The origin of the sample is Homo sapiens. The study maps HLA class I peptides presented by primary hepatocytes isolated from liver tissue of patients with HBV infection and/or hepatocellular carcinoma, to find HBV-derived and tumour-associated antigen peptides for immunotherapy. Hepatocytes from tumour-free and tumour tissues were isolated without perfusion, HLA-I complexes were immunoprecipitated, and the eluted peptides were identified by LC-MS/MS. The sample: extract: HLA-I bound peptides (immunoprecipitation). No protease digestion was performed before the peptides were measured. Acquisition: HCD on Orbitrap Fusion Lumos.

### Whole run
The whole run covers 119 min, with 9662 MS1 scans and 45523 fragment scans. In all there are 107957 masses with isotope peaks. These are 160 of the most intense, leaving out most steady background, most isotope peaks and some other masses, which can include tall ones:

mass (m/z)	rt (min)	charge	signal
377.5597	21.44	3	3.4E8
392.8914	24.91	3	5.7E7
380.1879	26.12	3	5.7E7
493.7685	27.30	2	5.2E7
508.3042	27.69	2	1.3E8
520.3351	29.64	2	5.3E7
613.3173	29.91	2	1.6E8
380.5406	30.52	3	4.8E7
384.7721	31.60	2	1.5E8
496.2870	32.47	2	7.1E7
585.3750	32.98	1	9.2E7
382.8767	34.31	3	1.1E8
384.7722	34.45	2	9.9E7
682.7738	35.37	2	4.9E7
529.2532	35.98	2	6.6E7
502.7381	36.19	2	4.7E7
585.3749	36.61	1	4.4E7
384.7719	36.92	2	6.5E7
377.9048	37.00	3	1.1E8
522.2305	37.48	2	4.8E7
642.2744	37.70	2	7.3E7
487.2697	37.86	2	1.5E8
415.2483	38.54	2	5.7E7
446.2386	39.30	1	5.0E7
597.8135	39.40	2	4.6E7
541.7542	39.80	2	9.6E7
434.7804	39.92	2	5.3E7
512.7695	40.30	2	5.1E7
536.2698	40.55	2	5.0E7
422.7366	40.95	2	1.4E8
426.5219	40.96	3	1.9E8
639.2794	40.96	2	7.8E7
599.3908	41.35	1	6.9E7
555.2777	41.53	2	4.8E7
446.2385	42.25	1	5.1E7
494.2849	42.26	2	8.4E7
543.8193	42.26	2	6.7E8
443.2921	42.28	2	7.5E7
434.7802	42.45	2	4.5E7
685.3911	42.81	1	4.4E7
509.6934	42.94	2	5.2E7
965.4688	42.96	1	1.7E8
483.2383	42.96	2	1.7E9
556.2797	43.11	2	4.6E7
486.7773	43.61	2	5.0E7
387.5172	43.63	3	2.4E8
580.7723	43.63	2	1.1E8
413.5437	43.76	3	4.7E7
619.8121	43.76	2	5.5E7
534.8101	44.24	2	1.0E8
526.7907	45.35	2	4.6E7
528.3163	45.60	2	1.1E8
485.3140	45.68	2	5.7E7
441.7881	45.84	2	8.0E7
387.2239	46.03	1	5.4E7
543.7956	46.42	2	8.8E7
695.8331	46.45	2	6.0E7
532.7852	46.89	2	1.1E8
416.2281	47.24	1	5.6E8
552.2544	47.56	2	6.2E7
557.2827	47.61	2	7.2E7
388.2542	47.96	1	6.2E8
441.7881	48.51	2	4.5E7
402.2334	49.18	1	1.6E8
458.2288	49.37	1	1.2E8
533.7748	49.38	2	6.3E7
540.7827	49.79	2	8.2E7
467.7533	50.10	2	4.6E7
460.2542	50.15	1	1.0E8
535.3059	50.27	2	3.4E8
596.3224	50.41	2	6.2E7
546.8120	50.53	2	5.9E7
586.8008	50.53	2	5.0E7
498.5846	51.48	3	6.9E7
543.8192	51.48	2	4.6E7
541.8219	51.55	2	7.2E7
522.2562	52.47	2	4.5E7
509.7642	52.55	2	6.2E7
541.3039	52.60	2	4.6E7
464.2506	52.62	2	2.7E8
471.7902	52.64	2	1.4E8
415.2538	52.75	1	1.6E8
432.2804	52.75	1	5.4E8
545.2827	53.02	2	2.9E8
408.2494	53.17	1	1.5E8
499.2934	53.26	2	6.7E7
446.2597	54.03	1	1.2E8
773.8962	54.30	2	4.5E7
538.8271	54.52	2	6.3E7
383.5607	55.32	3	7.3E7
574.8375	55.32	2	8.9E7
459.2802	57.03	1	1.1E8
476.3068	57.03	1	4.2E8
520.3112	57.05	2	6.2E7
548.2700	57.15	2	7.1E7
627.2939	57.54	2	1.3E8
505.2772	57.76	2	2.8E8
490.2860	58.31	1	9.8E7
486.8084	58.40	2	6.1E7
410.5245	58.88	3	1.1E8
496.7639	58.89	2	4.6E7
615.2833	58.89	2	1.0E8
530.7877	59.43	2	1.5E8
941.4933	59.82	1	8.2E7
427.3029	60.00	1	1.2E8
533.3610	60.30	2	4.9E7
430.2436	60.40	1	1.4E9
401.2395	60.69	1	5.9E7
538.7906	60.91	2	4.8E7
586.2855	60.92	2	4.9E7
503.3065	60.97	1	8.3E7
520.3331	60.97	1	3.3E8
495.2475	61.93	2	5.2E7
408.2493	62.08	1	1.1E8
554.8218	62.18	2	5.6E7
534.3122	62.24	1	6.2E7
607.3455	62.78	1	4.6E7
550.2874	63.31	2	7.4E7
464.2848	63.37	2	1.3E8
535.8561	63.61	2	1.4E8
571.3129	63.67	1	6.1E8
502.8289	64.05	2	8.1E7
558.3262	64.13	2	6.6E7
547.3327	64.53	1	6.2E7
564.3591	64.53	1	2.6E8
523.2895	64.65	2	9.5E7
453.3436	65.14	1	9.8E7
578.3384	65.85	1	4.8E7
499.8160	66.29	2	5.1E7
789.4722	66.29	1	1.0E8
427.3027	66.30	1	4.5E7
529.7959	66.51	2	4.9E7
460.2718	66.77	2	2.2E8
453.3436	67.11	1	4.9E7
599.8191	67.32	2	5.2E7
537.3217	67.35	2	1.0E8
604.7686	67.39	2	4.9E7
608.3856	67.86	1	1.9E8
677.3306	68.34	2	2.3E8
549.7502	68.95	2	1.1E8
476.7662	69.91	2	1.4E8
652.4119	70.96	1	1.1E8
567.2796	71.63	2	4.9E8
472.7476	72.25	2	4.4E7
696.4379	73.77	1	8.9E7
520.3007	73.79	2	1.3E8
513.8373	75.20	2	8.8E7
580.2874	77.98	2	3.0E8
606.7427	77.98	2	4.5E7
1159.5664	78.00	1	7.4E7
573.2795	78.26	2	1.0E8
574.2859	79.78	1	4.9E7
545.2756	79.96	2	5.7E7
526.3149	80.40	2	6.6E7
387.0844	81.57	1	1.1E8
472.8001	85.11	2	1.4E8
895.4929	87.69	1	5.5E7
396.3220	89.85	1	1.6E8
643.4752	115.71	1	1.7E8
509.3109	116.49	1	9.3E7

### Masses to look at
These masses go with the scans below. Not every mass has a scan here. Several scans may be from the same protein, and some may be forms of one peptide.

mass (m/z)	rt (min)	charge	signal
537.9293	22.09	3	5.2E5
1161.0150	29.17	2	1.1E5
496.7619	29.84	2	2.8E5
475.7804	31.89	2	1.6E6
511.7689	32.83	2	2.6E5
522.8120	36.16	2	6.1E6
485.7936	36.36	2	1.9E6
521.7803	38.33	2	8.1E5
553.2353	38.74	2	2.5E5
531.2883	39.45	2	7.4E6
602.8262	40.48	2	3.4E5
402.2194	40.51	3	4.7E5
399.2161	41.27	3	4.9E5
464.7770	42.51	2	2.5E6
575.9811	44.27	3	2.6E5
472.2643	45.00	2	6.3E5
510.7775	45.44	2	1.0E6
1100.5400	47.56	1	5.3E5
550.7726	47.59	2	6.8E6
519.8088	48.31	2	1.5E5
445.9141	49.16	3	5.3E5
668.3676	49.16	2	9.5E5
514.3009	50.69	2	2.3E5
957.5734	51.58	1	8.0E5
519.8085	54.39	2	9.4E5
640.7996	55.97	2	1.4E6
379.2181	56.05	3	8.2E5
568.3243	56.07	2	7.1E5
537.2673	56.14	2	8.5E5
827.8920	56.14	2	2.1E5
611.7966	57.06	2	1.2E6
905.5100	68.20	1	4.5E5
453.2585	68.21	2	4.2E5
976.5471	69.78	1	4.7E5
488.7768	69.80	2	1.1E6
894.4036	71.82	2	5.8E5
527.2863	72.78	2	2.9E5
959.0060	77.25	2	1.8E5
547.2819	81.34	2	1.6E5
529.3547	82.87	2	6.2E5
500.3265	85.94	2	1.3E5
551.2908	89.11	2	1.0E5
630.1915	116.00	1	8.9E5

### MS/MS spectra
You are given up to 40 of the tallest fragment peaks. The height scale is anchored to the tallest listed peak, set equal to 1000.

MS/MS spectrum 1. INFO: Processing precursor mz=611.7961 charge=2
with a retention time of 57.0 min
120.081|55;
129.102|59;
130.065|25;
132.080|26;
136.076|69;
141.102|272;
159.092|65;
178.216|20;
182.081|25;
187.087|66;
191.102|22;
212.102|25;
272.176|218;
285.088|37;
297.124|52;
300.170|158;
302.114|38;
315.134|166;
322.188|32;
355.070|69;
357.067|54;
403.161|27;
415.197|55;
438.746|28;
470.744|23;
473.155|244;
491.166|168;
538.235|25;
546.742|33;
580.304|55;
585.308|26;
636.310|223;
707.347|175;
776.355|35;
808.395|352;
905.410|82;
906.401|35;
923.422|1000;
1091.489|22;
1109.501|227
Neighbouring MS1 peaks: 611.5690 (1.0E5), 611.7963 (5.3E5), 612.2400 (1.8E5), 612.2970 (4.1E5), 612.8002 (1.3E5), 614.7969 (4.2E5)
Best match: IWDTAGQERF [toss-up]; else LWDTAGQERF [long shot]
These differ only by I and L, which have the same mass.
From: Ras-related protein Rab-8A (RAB8A, P61006) (or a close relative)
Ion assignments under the best match: 322.188 [y2 +RF], 636.310 [y5 +GQE], 707.347 [y6 +A], 808.395 [y7 +T], 923.422 [y8 +D], 1109.501 [y9 +W], 300.170 [b2 +IW], 415.197 [b3 +D], 905.410 [y8-H2O], 906.401 [y8-NH3], 1091.489 [y9-H2O], 546.742 [y9-NH3++], 272.176 [a2], 302.114 [WD internal], 403.161 [WDT internal], 120.081 [imm F], 159.092 [imm W]

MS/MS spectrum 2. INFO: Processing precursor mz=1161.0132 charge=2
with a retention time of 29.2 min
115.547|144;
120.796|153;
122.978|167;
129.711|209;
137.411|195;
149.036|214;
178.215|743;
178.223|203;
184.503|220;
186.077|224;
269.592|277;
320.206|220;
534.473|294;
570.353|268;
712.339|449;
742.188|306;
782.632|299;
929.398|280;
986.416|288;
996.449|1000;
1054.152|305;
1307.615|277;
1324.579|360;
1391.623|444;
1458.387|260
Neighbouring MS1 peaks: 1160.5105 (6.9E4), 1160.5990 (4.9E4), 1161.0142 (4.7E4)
Best match: no peptide assigned

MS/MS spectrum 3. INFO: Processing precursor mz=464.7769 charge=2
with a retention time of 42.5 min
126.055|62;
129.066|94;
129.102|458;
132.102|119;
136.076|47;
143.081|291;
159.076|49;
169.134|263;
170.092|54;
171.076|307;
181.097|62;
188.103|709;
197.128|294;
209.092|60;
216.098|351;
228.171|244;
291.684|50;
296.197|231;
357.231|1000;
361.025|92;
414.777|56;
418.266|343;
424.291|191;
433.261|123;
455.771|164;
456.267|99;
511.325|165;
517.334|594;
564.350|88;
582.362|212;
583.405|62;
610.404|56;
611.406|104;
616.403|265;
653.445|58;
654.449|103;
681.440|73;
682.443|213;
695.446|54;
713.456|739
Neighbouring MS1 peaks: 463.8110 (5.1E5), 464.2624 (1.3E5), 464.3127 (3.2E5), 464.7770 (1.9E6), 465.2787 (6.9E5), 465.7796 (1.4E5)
Best match: NTPVVKSAL [near certain]
From: Baculoviral IAP repeat-containing protein 2 (BIRC2, Q13490)
Ion assignments: 132.102 [y1 +L], 418.266 [y4 +KSA], 517.334 [y5 +V], 616.403 [y6 +V], 713.456 [y7 +P], 357.231 [y7++], 216.098 [b2 +NT], 695.446 [y7-H2O], 188.103 [a2], 455.771 [parent-H2O++], 456.267 [parent-NH3++], 159.076 [SA internal], 169.134 [PV-CO internal], 197.128 [PV internal], 228.171 [VK internal], 296.197 [PVV internal], 424.291 [PVVK internal], 511.325 [PVVKS internal], 582.362 [PVVKSA internal]

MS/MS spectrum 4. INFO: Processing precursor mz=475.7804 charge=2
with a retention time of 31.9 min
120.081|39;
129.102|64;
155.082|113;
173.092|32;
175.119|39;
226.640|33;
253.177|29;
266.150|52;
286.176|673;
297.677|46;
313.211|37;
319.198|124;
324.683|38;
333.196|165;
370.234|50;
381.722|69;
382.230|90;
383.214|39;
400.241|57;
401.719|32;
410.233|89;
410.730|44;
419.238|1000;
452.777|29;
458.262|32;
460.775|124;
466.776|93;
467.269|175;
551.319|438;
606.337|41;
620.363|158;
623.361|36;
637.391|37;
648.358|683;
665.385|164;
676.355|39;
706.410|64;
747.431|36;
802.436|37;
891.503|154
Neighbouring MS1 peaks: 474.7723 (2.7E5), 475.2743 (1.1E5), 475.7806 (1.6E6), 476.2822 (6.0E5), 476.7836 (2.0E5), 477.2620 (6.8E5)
Best match: RRSPPAPGL [near certain]
From: Fos-related antigen 2 (FOSL2, P15408)
Ion assignments: 286.176 [y3 +PGL], 551.319 [y6 +PPA], 313.211 [b2 +RR], 400.241 [b3 +S], 297.677 [b5++ +PP], 665.385 [b6 +A], 333.196 [b6++], 381.722 [b7++ +P], 410.233 [b8++ +G], 382.230 [b3-H2O], 383.214 [b3-NH3], 648.358 [b6-NH3], 324.683 [b6-NH3++], 802.436 [b8-NH3], 401.719 [b8-NH3++], 637.391 [a6], 466.776 [parent-H2O++], 467.269 [parent-NH3++], 155.082 [PG internal], 266.150 [PPA internal]

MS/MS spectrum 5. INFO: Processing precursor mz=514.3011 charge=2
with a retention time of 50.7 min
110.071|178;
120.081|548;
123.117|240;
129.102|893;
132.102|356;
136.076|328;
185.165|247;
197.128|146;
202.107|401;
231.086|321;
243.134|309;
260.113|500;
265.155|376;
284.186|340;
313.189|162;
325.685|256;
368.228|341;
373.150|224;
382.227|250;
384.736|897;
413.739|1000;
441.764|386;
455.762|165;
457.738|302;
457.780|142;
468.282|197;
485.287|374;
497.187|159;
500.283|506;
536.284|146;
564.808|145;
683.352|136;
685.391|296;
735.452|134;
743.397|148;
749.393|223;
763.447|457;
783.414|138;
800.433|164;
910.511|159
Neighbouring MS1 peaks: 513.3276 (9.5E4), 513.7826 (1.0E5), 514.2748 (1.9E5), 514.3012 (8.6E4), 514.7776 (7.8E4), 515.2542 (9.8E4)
Best match: KVVEHGLFV [near certain]
From: Ubiquitin carboxyl-terminal hydrolase 4 (USP4, Q13107)
Ion assignments: 265.155 [y2 +FV], 800.433 [y7], 325.685 [b6++], 763.447 [b7 +L], 382.227 [b7++], 910.511 [b8 +F], 455.762 [b8++], 683.352 [y6-H2O], 735.452 [a7], 110.071 [imm H], 120.081 [imm F]

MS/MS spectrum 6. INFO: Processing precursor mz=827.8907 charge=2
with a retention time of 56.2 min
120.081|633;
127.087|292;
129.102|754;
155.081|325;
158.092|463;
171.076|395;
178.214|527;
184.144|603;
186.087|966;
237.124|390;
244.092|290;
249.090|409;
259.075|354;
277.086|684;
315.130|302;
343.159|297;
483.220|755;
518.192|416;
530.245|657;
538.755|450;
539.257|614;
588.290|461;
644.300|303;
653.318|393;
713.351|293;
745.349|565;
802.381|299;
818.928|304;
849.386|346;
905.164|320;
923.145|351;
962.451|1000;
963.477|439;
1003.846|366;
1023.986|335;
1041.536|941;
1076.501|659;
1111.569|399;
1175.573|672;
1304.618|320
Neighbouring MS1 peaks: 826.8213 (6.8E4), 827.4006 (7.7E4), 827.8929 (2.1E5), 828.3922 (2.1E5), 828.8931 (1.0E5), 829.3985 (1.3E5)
Best match: M[Oxidation]ETSAKANINVENAF [near certain]
From: Ras-related protein Rab-8A (RAB8A, P61006)
Ion assignments: 237.124 [y2 +AF], 277.086 [b2 +M[Oxidation]E], 849.386 [b8], 962.451 [b9 +I], 1076.501 [b10 +N], 538.755 [b10++], 1175.573 [b11 +V], 588.290 [b11++], 1304.618 [b12 +E], 745.349 [b14++ +NA], 259.075 [b2-H2O], 518.192 [b5-H2O], 530.245 [b10-NH3++], 1111.569 [b11-CH4SO], 644.300 [b12-NH3++], 249.090 [a2], 158.092 [AN-CO internal], 186.087 [AN internal], 244.092 [EN internal], 315.130 [ENA internal], 343.159 [NVE internal], 120.081 [imm F]

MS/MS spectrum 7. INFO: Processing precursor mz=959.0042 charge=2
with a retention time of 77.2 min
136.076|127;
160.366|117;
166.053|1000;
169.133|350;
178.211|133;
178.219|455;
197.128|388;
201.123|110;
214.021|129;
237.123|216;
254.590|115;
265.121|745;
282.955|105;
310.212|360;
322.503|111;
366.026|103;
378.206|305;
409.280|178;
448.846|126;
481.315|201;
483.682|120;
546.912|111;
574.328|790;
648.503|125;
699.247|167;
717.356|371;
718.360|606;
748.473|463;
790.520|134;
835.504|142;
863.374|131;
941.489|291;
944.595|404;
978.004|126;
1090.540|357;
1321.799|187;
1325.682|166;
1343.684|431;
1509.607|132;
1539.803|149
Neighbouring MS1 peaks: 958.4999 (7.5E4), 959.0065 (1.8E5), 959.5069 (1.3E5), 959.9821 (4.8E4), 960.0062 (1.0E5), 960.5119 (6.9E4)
Best match: YTEDSPGLKVGPVPVLVM[Oxidation] [very likely]
From: Protein transport protein Sec61 subunit beta (SEC61B, P60468)
Ion assignments: 166.053 [y1 +M[Oxidation]], 378.206 [y3 +LV], 574.328 [y5 +PV], 1321.799 [y13], 265.121 [b2 +YT], 863.374 [b8], 1090.540 [b10 +KV], 1343.684 [b13 +GPV], 1539.803 [b15 +PV], 201.123 [y2-CH4SO], 1325.682 [b13-H2O], 237.123 [a2], 169.133 [PV-CO internal], 197.128 [PV internal], 310.212 [PVL internal], 409.280 [VPVL internal], 136.076 [imm Y]

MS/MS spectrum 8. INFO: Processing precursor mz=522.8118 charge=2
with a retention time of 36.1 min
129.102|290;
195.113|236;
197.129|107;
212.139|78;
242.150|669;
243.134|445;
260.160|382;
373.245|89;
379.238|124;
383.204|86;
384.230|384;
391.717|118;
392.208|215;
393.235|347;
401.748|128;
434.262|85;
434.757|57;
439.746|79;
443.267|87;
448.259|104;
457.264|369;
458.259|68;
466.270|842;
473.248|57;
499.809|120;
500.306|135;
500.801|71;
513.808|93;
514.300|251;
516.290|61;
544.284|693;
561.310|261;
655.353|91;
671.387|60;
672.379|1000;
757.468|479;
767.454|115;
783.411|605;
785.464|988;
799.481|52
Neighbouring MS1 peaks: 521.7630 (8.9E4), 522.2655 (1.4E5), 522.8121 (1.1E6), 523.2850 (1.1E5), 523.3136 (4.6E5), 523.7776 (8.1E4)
Best match: RQSTAKIQI [near certain]
From: 2'-5'-oligoadenylate synthase 2 (OAS2, P29728)
Ion assignments: 260.160 [y2 +QI], 373.245 [y3 +I], 473.248 [b4], 544.284 [b5 +A], 672.379 [b6 +K], 785.464 [b7 +I], 393.235 [b7++], 457.264 [b8++ +Q], 242.150 [y2-H2O], 243.134 [y2-NH3], 655.353 [b6-NH3], 767.454 [b7-H2O], 384.230 [b7-H2O++], 448.259 [b8-H2O++], 516.290 [a5], 757.468 [a7], 513.808 [parent-H2O++], 514.300 [parent-NH3++]

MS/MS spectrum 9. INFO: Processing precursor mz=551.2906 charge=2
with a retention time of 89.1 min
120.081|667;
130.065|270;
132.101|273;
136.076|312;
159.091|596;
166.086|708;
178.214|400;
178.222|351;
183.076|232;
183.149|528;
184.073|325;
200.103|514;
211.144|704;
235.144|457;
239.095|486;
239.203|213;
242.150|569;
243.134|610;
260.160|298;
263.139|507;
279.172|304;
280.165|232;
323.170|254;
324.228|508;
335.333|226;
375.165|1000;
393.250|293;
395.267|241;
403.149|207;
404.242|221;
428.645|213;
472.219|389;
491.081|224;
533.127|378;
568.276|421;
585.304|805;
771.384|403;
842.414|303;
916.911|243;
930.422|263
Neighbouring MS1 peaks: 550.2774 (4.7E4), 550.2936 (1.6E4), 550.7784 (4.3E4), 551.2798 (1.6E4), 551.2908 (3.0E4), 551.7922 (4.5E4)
Best match: PYNPLWAQL [near certain]
From: Folliculin-interacting protein 1 (FNIP1, Q8TF40) (or a close relative)
Ion assignments: 132.101 [y1 +L], 260.160 [y2 +Q], 375.165 [b3 +PYN], 472.219 [b4 +P], 585.304 [b5 +L], 771.384 [b6 +W], 842.414 [b7 +A], 242.150 [y2-H2O], 243.134 [y2-NH3], 568.276 [b5-NH3], 136.076 [imm Y], 159.091 [imm W]

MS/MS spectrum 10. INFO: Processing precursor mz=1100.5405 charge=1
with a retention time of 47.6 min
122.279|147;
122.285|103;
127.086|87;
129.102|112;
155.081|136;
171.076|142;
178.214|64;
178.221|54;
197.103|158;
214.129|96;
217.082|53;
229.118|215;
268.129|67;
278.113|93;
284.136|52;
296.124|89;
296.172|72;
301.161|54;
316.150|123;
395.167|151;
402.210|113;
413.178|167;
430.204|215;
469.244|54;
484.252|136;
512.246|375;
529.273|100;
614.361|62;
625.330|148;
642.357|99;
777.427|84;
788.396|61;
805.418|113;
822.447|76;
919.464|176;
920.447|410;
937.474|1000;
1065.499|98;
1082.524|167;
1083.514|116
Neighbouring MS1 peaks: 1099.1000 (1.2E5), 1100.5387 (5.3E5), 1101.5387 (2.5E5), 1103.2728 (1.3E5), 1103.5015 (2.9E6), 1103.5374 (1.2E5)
Best match: GRSEVIYNY [near certain]
From: BTB/POZ domain-containing protein KCTD20 (KCTD20, Q7Z5Y7)
Ion assignments: 296.124 [y2 +NY], 214.129 [b2 +GR], 301.161 [b3 +S], 430.204 [b4 +E], 529.273 [b5 +V], 642.357 [b6 +I], 805.418 [b7 +Y], 919.464 [b8 +N], 278.113 [y2-H2O], 413.178 [b4-NH3], 512.246 [b5-NH3], 625.330 [b6-NH3], 788.396 [b7-NH3], 402.210 [a4], 614.361 [a6], 777.427 [a7], 1082.524 [parent-H2O], 1083.514 [parent-NH3], 316.150 [SEV internal]

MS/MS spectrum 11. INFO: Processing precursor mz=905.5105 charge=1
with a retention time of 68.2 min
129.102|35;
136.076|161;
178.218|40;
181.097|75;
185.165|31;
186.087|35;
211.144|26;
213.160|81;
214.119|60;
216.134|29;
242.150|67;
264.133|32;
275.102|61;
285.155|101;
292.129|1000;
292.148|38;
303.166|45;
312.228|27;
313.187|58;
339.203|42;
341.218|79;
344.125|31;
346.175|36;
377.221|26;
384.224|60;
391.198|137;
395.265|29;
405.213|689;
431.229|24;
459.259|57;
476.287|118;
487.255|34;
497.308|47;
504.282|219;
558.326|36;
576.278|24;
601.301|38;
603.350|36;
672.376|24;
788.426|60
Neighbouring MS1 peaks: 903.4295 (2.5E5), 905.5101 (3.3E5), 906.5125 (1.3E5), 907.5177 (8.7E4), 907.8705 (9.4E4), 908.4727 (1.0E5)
Best match: YQLVVNAV [near certain]
From: Suppressor of cytokine signaling 3 (SOCS3, O14543)
Ion assignments: 303.166 [y3 +NAV], 292.129 [b2 +YQ], 405.213 [b3 +L], 504.282 [b4 +V], 603.350 [b5 +V], 788.426 [b7 +NA], 285.155 [y3-H2O], 384.224 [y4-H2O], 487.255 [b4-NH3], 264.133 [a2], 377.221 [a3], 476.287 [a4], 185.165 [LV-CO internal], 186.087 [NA internal], 213.160 [LV internal], 214.119 [VN internal], 242.150 [QL internal], 312.228 [LVV internal], 313.187 [VVN internal], 341.218 [QLV internal], 136.076 [imm Y]

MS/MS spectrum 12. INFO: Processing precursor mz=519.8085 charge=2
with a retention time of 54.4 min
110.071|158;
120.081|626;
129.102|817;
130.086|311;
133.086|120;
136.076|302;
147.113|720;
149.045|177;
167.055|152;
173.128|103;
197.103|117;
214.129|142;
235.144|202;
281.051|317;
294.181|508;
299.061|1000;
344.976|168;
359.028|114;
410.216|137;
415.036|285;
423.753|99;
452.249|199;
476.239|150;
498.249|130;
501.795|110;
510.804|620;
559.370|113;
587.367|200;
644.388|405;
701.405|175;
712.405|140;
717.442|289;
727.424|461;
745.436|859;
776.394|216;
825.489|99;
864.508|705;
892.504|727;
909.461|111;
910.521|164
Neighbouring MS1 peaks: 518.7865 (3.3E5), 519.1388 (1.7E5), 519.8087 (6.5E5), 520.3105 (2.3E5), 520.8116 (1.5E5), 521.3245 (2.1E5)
Best match: GRIFIGTFK [near certain]
From: Small nuclear ribonucleoprotein-associated proteins B and B' (SNRPB, P14678) (or a close relative)
Ion assignments: 147.113 [y1 +K], 294.181 [y2 +F], 452.249 [y4 +GT], 712.405 [y6 +FI], 825.489 [y7 +I], 214.129 [b2 +GR], 587.367 [b5 +IFI], 644.388 [b6 +G], 745.436 [b7 +T], 892.504 [b8 +F], 129.102 [y1-H2O], 130.086 [y1-NH3], 197.103 [b2-NH3], 727.424 [b7-H2O], 559.370 [a5], 717.442 [a7], 864.508 [a8], 510.804 [parent-H2O++], 120.081 [imm F]

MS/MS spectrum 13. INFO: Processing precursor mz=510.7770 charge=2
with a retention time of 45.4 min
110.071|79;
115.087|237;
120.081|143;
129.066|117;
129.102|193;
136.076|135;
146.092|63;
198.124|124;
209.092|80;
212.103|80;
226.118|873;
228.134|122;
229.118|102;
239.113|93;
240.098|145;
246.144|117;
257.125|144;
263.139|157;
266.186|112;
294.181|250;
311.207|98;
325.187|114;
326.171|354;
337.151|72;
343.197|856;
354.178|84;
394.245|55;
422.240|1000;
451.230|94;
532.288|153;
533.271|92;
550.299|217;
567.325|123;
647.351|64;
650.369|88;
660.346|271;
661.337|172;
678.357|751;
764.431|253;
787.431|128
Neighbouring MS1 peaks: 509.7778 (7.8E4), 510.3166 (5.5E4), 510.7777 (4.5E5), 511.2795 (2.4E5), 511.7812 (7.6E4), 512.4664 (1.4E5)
Best match: QQPPVQPQV [near certain]
From: Mediator of RNA polymerase II transcription subunit 15 (MED15, Q96RN5)
Ion assignments: 246.144 [y2 +QV], 343.197 [y3 +P], 764.431 [y7], 257.125 [b2 +QQ], 354.178 [b3 +P], 451.230 [b4 +P], 550.299 [b5 +V], 678.357 [b6 +Q], 228.134 [y2-H2O], 229.118 [y2-NH3], 325.187 [y3-H2O], 326.171 [y3-NH3], 239.113 [b2-H2O], 240.098 [b2-NH3], 337.151 [b3-NH3], 532.288 [b5-H2O], 533.271 [b5-NH3], 660.346 [b6-H2O], 661.337 [b6-NH3], 198.124 [QP-CO internal], 226.118 [QP internal], 294.181 [PPV internal], 422.240 [QPPV internal], 647.351 [PPVQPQ internal]

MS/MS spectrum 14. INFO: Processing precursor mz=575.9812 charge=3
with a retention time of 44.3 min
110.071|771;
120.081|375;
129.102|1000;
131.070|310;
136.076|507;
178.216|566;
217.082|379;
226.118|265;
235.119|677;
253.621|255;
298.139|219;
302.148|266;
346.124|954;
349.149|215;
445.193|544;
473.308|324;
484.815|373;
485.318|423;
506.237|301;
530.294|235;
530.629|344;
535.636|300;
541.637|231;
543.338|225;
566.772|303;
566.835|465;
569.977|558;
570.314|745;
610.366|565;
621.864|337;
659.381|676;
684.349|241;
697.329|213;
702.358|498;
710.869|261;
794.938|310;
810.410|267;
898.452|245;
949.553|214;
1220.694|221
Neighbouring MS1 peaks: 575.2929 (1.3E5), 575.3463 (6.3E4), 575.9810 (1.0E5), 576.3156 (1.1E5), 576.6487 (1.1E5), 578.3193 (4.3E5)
Best match: HPSSPPVVDTVHGKVLG [near certain]
From: Liver carboxylesterase 1 (CES1, P23141)
Ion assignments: 473.308 [y5], 610.366 [y6 +H], 1220.694 [y12], 659.381 [y13++ +P], 794.938 [y16++ +PSS], 530.294 [y16+++], 235.119 [b2 +HP], 506.237 [b5 +SSP], 253.621 [b5++], 302.148 [b6++ +P], 702.358 [b7 +V], 684.349 [b7-H2O], 710.869 [b14-H2O++], 569.977 [parent-H2O+++], 217.082 [DT internal], 110.071 [imm H], 530.629 [y16+++ M+1], 570.314 [parent-H2O+++ M+1]

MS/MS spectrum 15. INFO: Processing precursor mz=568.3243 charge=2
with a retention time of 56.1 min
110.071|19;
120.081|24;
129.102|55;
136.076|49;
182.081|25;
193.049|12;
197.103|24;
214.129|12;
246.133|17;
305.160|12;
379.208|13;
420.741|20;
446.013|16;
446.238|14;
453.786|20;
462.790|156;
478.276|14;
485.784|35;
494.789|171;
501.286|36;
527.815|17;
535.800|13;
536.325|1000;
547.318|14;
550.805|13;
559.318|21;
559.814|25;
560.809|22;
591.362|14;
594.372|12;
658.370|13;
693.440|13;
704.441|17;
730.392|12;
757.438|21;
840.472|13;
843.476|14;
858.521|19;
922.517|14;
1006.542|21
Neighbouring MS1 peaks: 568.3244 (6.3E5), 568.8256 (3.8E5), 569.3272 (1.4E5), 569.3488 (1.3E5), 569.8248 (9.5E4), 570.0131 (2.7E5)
Best match: GRAM[Oxidation]LLVGRF [very likely]
From: Serine/threonine-protein kinase ATR (ATR, Q13535)
Ion assignments: 379.208 [y3 +GRF], 478.276 [y4 +V], 591.362 [y5 +L], 704.441 [y6 +L], 922.517 [y8 +AM[Oxidation]], 214.129 [b2 +GR], 658.370 [b6], 757.438 [b7 +V], 485.784 [b9++ +GR], 305.160 [y2-NH3], 858.521 [y8-CH4SO], 197.103 [b2-NH3], 594.372 [b6-CH4SO], 693.440 [b7-CH4SO], 536.325 [parent-CH4SO++], 559.318 [parent-H2O++], 559.814 [parent-NH3++], 120.081 [imm F]

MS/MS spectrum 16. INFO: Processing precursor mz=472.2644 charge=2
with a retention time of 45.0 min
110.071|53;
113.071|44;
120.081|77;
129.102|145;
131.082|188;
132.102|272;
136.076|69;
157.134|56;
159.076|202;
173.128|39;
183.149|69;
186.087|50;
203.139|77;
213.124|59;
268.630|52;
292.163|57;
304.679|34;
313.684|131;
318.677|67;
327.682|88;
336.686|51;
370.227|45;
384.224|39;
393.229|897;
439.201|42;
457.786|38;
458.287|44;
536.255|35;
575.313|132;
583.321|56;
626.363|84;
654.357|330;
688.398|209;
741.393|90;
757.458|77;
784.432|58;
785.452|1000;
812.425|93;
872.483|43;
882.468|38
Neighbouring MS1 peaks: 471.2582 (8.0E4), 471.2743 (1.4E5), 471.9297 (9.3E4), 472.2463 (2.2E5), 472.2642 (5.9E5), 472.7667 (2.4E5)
Best match: ASPLRESAL [near certain]
From: Teashirt homolog 1 (TSHZ1, Q6ZSZ6)
Ion assignments: 132.102 [y1 +L], 203.139 [y2 +A], 575.313 [y5 +RES], 688.398 [y6 +L], 785.452 [y7 +P], 393.229 [y7++], 872.483 [y8 +S], 159.076 [b2 +AS], 654.357 [b6], 327.682 [b6++], 741.393 [b7 +S], 812.425 [b8 +A], 384.224 [y7-H2O++], 318.677 [b6-H2O++], 131.082 [a2], 626.363 [a6], 784.432 [a8], 583.321 [PLRES internal]

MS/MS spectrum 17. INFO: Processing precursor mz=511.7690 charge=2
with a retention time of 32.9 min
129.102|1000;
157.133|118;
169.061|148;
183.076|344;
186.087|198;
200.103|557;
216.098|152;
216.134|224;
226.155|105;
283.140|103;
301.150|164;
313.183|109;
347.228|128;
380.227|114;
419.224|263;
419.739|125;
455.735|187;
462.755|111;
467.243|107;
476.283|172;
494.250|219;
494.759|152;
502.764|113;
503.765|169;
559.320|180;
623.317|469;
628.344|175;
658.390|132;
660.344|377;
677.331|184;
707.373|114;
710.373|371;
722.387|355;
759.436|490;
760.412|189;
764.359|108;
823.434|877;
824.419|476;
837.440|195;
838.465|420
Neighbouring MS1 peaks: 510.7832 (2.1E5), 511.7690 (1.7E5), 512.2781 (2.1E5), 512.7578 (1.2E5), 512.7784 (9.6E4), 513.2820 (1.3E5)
Best match: AQTVM[Oxidation]TSRI [near certain]
From: Interleukin-1 receptor-associated kinase 4 (IRAK4, Q9NWZ3)
Ion assignments: 476.283 [y4], 623.317 [y5 +M[Oxidation]], 722.387 [y6 +V], 823.434 [y7 +T], 200.103 [b2 +AQ], 301.150 [b3 +T], 559.320 [y5-CH4SO], 658.390 [y6-CH4SO], 759.436 [y7-CH4SO], 467.243 [y8-H2O++], 183.076 [b2-NH3], 283.140 [b3-H2O], 502.764 [parent-H2O++]
Looks chimeric with: GQKSFESKI [z=2] - 186.087 [b2], 347.228 [y3], 710.373 [y6], 764.359 [b7], 838.465 [y7]

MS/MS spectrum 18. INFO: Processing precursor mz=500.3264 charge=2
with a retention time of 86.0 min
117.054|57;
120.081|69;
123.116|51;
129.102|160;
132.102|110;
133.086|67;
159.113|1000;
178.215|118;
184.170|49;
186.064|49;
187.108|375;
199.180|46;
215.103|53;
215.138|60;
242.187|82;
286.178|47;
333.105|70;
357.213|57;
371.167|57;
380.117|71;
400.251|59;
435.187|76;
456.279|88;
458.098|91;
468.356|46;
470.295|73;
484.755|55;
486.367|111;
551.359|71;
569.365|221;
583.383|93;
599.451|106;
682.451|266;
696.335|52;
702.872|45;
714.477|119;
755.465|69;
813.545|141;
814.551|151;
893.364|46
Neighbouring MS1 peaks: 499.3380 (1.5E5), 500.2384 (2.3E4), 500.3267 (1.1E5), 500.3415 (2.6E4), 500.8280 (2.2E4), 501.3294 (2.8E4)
Best match: SVVDIKLLL [very likely]
From: Small G protein signaling modulator 3 (SGSM3, Q96HU1)
Ion assignments: 132.102 [y1 +L], 486.367 [y4 +KLL], 599.451 [y5 +I], 714.477 [y6 +D], 813.545 [y7 +V], 187.108 [b2 +SV], 286.178 [b3 +V], 755.465 [b7], 468.356 [y4-H2O], 159.113 [a2], 215.103 [VD internal], 242.187 [IK internal], 357.213 [DIK internal], 456.279 [VDIK internal], 470.295 [DIKL internal]

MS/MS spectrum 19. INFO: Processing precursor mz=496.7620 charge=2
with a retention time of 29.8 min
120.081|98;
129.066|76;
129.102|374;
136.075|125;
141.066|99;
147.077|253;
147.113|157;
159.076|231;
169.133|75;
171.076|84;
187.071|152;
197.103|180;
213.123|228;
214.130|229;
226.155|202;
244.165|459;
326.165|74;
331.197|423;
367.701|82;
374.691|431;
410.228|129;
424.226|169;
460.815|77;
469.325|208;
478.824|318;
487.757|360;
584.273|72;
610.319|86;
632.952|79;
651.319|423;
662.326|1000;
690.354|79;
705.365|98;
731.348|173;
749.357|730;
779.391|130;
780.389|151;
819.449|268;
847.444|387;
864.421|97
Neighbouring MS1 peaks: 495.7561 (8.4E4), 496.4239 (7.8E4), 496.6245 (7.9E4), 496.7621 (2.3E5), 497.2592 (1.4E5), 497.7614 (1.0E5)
Best match: GRYGLDSPK [near certain]
From: E3 ubiquitin-protein ligase RNF130 (RNF130, Q86XS8)
Ion assignments: 147.113 [y1 +K], 244.165 [y2 +P], 331.197 [y3 +S], 779.391 [y7], 214.130 [b2 +GR], 662.326 [b6], 749.357 [b7 +S], 129.102 [y1-H2O], 226.155 [y2-H2O], 197.103 [b2-NH3], 731.348 [b7-H2O], 487.757 [parent-H2O++], 136.075 [imm Y]

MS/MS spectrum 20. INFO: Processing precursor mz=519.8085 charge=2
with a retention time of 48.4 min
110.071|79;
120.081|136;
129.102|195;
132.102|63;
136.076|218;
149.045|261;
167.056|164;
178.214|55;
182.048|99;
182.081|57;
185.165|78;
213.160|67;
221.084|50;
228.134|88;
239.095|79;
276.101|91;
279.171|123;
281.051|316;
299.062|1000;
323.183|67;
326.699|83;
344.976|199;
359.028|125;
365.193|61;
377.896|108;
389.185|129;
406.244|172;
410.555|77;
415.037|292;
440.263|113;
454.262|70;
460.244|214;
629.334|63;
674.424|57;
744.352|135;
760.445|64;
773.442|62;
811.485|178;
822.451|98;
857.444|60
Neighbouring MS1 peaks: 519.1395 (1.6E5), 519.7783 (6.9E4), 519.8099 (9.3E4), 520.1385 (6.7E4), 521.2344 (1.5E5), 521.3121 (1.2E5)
Best match: VQHGKPIFI [near certain]
From: Acyl-coenzyme A thioesterase 8 (ACOT8, O14734)
Ion assignments: 132.102 [y1 +I], 279.171 [y2 +F], 674.424 [y6], 811.485 [y7 +H], 406.244 [y7++], 228.134 [b2 +VQ], 365.193 [b3 +H], 760.445 [b7], 454.262 [b8++ +F], 110.071 [imm H], 120.081 [imm F]

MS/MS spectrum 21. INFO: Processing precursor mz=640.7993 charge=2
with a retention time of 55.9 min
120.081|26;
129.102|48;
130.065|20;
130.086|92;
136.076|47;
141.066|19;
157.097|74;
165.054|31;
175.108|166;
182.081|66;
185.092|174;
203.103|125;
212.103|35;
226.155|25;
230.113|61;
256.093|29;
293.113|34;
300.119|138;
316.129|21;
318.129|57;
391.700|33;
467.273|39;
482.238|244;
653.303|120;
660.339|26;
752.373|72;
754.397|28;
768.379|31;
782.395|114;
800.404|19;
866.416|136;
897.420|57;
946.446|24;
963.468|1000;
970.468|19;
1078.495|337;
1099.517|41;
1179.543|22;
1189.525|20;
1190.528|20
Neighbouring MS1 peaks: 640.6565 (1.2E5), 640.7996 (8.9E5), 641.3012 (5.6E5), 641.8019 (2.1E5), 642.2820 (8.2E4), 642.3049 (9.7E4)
Best match: TTDPNVRWEY [near certain]
From: Putative apolipoprotein(a)-like protein 2 (LPAL2, Q16609)
Ion assignments: 182.081 [y1 +Y], 653.303 [y4 +RWE], 752.373 [y5 +V], 866.416 [y6 +N], 963.468 [y7 +P], 482.238 [y7++], 1078.495 [y8 +D], 1179.543 [y9 +T], 203.103 [b2 +TT], 318.129 [b3 +D], 970.468 [b8], 1099.517 [b9 +E], 293.113 [y2-H2O], 946.446 [y7-NH3], 185.092 [b2-H2O], 300.119 [b3-H2O], 175.108 [a2], 212.103 [PN internal], 316.129 [WE internal], 467.273 [PNVR internal], 782.395 [PNVRWE internal], 136.076 [imm Y]

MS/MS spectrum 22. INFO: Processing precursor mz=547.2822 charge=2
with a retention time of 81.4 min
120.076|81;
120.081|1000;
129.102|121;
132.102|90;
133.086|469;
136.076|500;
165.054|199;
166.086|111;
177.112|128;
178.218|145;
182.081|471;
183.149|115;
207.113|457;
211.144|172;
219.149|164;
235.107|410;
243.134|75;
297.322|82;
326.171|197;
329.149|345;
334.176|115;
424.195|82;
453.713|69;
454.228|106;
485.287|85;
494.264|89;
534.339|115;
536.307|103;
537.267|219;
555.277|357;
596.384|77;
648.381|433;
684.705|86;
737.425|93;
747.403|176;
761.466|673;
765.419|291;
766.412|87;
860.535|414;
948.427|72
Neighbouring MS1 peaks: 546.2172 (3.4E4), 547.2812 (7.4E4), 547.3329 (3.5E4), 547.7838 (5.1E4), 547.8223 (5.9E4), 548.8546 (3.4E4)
Best match: PLDQTPLFY [near certain]
From: E3 ubiquitin-protein ligase MARCHF6 (MARCHF6, O60337)
Ion assignments: 182.081 [y1 +Y], 329.149 [y2 +F], 211.144 [b2 +PL], 326.171 [b3 +D], 454.228 [b4 +Q], 555.277 [b5 +T], 765.419 [b7 +PL], 537.267 [b5-H2O], 747.403 [b7-H2O], 183.149 [a2], 120.081 [imm F], 136.076 [imm Y]

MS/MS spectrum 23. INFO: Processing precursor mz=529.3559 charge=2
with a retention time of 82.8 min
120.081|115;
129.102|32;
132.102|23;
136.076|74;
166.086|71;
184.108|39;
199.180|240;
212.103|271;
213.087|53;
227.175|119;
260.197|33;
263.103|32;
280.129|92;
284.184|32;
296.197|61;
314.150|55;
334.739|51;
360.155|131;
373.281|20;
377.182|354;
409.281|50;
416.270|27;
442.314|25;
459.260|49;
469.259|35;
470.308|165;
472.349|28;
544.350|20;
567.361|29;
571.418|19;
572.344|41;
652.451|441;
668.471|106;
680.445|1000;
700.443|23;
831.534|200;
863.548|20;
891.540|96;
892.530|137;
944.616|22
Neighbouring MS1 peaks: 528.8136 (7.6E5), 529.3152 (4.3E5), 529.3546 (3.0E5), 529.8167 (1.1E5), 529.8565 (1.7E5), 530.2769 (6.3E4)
Best match: IIYPVVIKI [near certain]
From: Corticotropin-releasing factor-binding protein (CRHBP, P24387)
Ion assignments: 132.102 [y1 +I], 260.197 [y2 +K], 373.281 [y3 +I], 472.349 [y4 +V], 571.418 [y5 +V], 668.471 [y6 +P], 334.739 [y6++], 831.534 [y7 +Y], 416.270 [y7++], 944.616 [y8 +I], 227.175 [b2 +II], 199.180 [a2], 296.197 [PVV internal], 409.281 [PVVI internal], 459.260 [YPVV internal], 136.076 [imm Y]
Looks chimeric with: RISLPLPNF [z=2] - 166.086 [y1], 280.129 [y2], 377.182 [y3], 470.308 [b4], 567.361 [b5], 680.445 [b6], 891.540 [b8]

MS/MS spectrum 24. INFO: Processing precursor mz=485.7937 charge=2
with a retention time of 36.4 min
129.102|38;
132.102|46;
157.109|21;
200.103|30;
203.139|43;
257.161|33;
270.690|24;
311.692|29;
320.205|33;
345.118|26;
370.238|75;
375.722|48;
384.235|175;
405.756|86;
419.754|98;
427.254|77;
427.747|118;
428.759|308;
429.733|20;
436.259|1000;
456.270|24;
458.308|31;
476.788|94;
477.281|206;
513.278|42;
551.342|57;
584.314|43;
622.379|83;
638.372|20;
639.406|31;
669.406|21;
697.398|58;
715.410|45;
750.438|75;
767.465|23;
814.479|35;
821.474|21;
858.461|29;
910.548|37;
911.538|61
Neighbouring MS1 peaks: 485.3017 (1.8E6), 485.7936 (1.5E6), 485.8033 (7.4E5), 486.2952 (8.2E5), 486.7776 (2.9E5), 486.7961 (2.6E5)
Best match: none found

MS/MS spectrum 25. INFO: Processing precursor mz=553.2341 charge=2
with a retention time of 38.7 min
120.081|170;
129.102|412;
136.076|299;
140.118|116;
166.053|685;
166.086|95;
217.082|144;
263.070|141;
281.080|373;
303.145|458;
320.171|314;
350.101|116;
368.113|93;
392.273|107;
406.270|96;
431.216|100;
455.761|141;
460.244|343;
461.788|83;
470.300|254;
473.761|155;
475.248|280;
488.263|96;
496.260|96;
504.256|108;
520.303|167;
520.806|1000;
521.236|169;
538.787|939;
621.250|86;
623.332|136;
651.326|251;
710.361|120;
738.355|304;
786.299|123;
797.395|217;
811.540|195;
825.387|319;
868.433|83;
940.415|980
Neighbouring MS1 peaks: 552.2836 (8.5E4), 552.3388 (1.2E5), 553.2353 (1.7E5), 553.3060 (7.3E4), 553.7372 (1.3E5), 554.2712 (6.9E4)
Best match: YRPSFSSDM[Oxidation] [near certain]
From: Liver carboxylesterase 1 (CES1, P23141)
Ion assignments: 166.053 [y1 +M[Oxidation]], 281.080 [y2 +D], 368.113 [y3 +S], 786.299 [y7], 320.171 [b2 +YR], 504.256 [b4 +PS], 651.326 [b5 +F], 738.355 [b6 +S], 825.387 [b7 +S], 940.415 [b8 +D], 217.082 [y2-CH4SO], 263.070 [y2-H2O], 350.101 [y3-H2O], 303.145 [b2-NH3], 623.332 [a5], 710.361 [a6], 797.395 [a7], 521.236 [parent-CH4SO++], 488.263 [RPSF internal], 621.250 [PSFSSD internal], 120.081 [imm F], 136.076 [imm Y]

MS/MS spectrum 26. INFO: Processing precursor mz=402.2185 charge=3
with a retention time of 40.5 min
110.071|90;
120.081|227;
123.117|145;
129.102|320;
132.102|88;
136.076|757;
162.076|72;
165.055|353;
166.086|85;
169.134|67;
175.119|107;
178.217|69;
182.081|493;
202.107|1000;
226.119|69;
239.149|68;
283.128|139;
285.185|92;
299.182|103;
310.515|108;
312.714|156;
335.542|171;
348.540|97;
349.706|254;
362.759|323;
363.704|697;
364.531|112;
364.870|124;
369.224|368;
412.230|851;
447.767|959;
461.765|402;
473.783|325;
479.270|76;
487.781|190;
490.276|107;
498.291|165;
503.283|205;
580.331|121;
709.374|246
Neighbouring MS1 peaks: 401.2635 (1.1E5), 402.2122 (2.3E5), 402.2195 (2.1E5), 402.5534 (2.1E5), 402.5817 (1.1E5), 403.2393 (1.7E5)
Best match: RRNGLEPVTY [near certain]
From: Rho-related GTP-binding protein RhoD (RHOD, O00212)
Ion assignments: 182.081 [y1 +Y], 283.128 [y2 +T], 299.182 [b5++], 363.704 [b6++ +E], 412.230 [b7++ +P], 461.765 [b8++ +V], 580.331 [b5-NH3], 709.374 [b6-NH3], 503.283 [b9-H2O++], 136.076 [imm Y]

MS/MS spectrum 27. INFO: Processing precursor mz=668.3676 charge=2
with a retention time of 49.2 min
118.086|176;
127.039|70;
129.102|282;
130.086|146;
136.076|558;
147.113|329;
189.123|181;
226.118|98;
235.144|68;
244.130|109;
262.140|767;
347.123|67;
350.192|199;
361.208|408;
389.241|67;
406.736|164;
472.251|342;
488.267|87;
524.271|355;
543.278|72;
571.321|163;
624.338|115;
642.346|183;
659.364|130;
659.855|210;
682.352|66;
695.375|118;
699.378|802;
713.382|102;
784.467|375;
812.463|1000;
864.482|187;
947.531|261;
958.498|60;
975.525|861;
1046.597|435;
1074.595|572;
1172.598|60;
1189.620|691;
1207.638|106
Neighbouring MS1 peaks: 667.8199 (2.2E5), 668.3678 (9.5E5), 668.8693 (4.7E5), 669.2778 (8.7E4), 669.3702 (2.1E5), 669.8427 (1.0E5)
Best match: RLSDVQIYVDK [near certain]
From: Interferon-induced protein with tetratricopeptide repeats 2 (IFIT2, P09913)
Ion assignments: 147.113 [y1 +K], 262.140 [y2 +D], 361.208 [y3 +V], 524.271 [y4 +Y], 864.482 [y7 +VQI], 472.251 [b4], 571.321 [b5 +V], 699.378 [b6 +Q], 350.192 [b6++], 812.463 [b7 +I], 406.736 [b7++], 975.525 [b8 +Y], 488.267 [b8++], 1074.595 [b9 +V], 1189.620 [b10 +D], 129.102 [y1-H2O], 130.086 [y1-NH3], 244.130 [y2-H2O], 682.352 [b6-NH3], 958.498 [b8-NH3], 1172.598 [b10-NH3], 784.467 [a7], 947.531 [a8], 1046.597 [a9], 659.364 [parent-H2O++], 659.855 [parent-NH3++], 136.076 [imm Y]

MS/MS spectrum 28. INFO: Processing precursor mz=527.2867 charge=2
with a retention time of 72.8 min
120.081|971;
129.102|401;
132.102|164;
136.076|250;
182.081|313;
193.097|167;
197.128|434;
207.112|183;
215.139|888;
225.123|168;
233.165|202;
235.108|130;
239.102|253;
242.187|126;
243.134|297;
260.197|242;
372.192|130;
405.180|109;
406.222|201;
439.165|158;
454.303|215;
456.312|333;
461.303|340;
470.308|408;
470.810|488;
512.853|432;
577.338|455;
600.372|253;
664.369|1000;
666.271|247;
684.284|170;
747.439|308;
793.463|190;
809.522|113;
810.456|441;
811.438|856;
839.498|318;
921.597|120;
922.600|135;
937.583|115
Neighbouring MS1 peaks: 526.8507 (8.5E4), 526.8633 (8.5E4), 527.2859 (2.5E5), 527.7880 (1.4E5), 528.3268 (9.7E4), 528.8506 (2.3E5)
Best match: ELFSGM[Oxidation]LKI [near certain]
From: Phosphorylase b kinase regulatory subunit beta (PHKB, Q93100)
Ion assignments: 132.102 [y1 +I], 260.197 [y2 +K], 577.338 [y5 +GM[Oxidation]L], 664.369 [y6 +S], 811.438 [y7 +F], 406.222 [y7++], 243.134 [b2 +EL], 242.187 [y2-H2O], 600.372 [y6-CH4SO], 747.439 [y7-CH4SO], 225.123 [b2-H2O], 372.192 [b3-H2O], 215.139 [a2], 207.112 [FS-CO internal], 235.108 [FS internal], 405.180 [SGM[Oxidation]L internal], 439.165 [FSGM[Oxidation] internal], 120.081 [imm F]

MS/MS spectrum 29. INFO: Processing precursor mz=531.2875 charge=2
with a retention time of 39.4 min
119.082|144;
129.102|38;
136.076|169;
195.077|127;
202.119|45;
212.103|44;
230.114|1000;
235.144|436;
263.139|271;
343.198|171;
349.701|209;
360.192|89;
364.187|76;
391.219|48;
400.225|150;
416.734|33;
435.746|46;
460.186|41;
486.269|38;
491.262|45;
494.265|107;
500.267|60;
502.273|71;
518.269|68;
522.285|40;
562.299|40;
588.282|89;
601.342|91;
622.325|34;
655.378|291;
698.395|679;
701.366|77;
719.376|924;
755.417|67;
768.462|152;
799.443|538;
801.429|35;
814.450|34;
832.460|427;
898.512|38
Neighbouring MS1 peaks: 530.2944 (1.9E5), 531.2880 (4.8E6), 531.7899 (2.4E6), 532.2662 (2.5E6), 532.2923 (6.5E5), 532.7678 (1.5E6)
Best match: TQLPQSM[Oxidation]KI [near certain]
From: Short transient receptor potential channel 4-associated protein (TRPC4AP, Q8TEL6)
Ion assignments: 494.265 [y4], 622.325 [y5 +Q], 719.376 [y6 +P], 360.192 [y6++], 832.460 [y7 +L], 416.734 [y7++], 230.114 [b2 +TQ], 343.198 [b3 +L], 655.378 [y6-CH4SO], 701.366 [y6-H2O], 768.462 [y7-CH4SO], 814.450 [y7-H2O], 212.103 [b2-H2O], 202.119 [a2], 522.285 [parent-H2O++], 460.186 [PQSM[Oxidation] internal], 588.282 [PQSM[Oxidation]K internal]

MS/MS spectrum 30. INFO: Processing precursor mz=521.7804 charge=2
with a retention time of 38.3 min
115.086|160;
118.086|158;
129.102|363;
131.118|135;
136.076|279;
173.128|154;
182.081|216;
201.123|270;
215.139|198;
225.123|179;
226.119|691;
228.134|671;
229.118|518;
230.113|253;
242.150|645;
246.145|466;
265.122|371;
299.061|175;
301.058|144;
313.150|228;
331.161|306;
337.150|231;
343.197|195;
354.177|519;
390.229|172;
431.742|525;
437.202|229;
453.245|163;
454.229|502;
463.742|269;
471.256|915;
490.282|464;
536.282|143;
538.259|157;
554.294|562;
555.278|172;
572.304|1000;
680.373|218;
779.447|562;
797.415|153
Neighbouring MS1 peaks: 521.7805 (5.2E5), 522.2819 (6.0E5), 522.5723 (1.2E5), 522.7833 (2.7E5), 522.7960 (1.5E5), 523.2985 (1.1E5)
Best match: IQTQTPQQV [near certain]
From: Phosphorylase b kinase regulatory subunit beta (PHKB, Q93100)
Ion assignments: 118.086 [y1 +V], 246.145 [y2 +Q], 242.150 [b2 +IQ], 343.197 [b3 +T], 471.256 [b4 +Q], 572.304 [b5 +T], 797.415 [b7 +PQ], 228.134 [y2-H2O], 229.118 [y2-NH3], 225.123 [b2-NH3], 453.245 [b4-H2O], 454.229 [b4-NH3], 554.294 [b5-H2O], 555.278 [b5-NH3], 226.119 [PQ internal], 230.113 [QT internal], 313.150 [TQT-H2O internal], 331.161 [TQT internal], 354.177 [PQQ internal]

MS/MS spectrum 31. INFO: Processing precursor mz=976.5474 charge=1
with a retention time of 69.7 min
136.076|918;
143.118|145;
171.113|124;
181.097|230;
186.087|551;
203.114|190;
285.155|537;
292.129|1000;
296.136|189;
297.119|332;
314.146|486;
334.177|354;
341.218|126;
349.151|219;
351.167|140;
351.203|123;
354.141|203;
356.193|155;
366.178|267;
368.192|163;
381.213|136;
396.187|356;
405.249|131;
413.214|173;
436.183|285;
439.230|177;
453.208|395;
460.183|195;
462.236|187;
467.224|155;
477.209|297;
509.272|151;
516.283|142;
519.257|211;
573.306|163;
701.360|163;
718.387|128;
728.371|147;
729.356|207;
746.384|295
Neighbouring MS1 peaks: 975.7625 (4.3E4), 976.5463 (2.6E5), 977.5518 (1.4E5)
Best match: GLYQGQVLV [near certain]
From: Ubiquitin carboxyl-terminal hydrolase 4 (USP4, Q13107) (or a close relative)
Ion assignments: 171.113 [b2 +GL], 334.177 [b3 +Y], 462.236 [b4 +Q], 519.257 [b5 +G], 746.384 [b7 +QV], 728.371 [b7-H2O], 729.356 [b7-NH3], 143.118 [a2], 718.387 [a7], 285.155 [GQV internal], 314.146 [QGQ internal], 341.218 [QVL internal], 349.151 [YQG internal], 413.214 [QGQV internal], 477.209 [YQGQ internal], 136.076 [imm Y]

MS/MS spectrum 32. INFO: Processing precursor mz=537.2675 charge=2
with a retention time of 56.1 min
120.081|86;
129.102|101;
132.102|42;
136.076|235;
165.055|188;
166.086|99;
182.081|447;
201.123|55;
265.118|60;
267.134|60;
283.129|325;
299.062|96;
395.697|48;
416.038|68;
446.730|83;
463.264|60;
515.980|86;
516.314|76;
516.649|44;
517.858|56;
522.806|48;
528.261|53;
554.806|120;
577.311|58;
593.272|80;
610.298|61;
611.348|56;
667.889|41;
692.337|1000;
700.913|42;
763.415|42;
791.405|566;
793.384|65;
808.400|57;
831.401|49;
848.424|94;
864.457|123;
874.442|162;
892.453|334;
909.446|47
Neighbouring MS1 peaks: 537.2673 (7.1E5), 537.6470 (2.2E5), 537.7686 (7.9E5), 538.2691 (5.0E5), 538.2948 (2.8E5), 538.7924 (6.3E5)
Best match: none found

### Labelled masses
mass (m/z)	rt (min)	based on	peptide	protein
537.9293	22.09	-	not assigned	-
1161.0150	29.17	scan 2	not assigned	-
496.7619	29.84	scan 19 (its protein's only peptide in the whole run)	GRYGLDSPK	RNF130 (rests on one peptide)
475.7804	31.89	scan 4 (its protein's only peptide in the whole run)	RRSPPAPGL	FOSL2 (rests on one peptide)
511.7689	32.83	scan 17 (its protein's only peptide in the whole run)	AQTVM[Oxidation]TSRI	IRAK4 (rests on one peptide)
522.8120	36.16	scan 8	RQSTAKIQI	OAS2
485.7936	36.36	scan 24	not assigned	-
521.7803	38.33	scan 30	IQTQTPQQV	PHKB
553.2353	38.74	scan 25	YRPSFSSDM[Oxidation]	CES1
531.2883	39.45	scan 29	TQLPQSM[Oxidation]KI	TRPC4AP
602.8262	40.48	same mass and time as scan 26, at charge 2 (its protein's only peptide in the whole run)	RRNGLEPVTY	RHOD (rests on one peptide)
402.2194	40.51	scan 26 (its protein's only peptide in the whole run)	RRNGLEPVTY	RHOD (rests on one peptide)
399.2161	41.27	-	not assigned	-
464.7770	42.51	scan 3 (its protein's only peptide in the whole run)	NTPVVKSAL	BIRC2 (rests on one peptide)
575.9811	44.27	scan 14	HPSSPPVVDTVHGKVLG	CES1
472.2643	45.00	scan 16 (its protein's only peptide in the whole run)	ASPLRESAL	TSHZ1 (rests on one peptide)
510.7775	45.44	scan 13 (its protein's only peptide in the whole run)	QQPPVQPQV	MED15 (rests on one peptide)
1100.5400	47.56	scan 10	GRSEVIYNY	KCTD20
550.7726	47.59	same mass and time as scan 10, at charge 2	GRSEVIYNY	KCTD20
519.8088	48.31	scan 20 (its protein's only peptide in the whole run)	VQHGKPIFI	ACOT8 (rests on one peptide)
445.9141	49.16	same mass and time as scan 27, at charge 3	RLSDVQIYVDK	IFIT2
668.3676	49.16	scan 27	RLSDVQIYVDK	IFIT2
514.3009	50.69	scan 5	KVVEHGLFV	USP4
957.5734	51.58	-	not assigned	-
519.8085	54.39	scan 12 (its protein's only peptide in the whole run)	GRIFIGTFK	SNRPB (or a close relative) (rests on one peptide)
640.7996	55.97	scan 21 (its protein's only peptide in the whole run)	TTDPNVRWEY	LPAL2 (rests on one peptide)
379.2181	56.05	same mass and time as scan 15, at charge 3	GRAM[Oxidation]LLVGRF	ATR
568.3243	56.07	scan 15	GRAM[Oxidation]LLVGRF	ATR
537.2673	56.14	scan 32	not assigned	-
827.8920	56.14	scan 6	M[Oxidation]ETSAKANINVENAF	RAB8A
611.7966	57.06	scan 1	IWDTAGQERF (I or L uncertain)	RAB8A (or a close relative)
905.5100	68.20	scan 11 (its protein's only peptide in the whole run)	YQLVVNAV	SOCS3 (rests on one peptide)
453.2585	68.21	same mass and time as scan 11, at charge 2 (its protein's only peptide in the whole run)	YQLVVNAV	SOCS3 (rests on one peptide)
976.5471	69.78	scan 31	GLYQGQVLV	USP4 (or a close relative)
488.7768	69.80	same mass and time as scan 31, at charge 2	GLYQGQVLV	USP4 (or a close relative)
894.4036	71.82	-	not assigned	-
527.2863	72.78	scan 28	ELFSGM[Oxidation]LKI	PHKB
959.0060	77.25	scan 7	YTEDSPGLKVGPVPVLVM[Oxidation]	SEC61B
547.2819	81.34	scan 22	PLDQTPLFY	MARCHF6
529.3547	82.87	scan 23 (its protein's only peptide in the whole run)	IIYPVVIKI	CRHBP (rests on one peptide)
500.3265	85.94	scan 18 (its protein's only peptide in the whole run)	SVVDIKLLL	SGSM3 (rests on one peptide)
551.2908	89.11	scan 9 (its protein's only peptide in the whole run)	PYNPLWAQL	FNIP1 (or a close relative) (rests on one peptide)
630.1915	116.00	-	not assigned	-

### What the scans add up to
- Scans 1 and 6: 2 peptides of Ras-related protein Rab-8A (RAB8A, P61006). These scans cover residues 61-70 and 148-162 of its 207 residues. 1 of the peptides could also come from a close relative.
- Scans 5 and 31: 2 peptides of Ubiquitin carboxyl-terminal hydrolase 4 (USP4, Q13107). These scans cover residues 120-128 and 206-214 of its 963 residues. 1 of the peptides could also come from a close relative.
- Scans 14 and 25: 2 peptides of Liver carboxylesterase 1 (CES1, P23141). These scans cover residues 19-35 and 451-459 of its 567 residues.
- Scans 28 and 30: 2 peptides of Phosphorylase b kinase regulatory subunit beta (PHKB, Q93100). These scans cover residues 515-523 and 866-874 of its 1093 residues.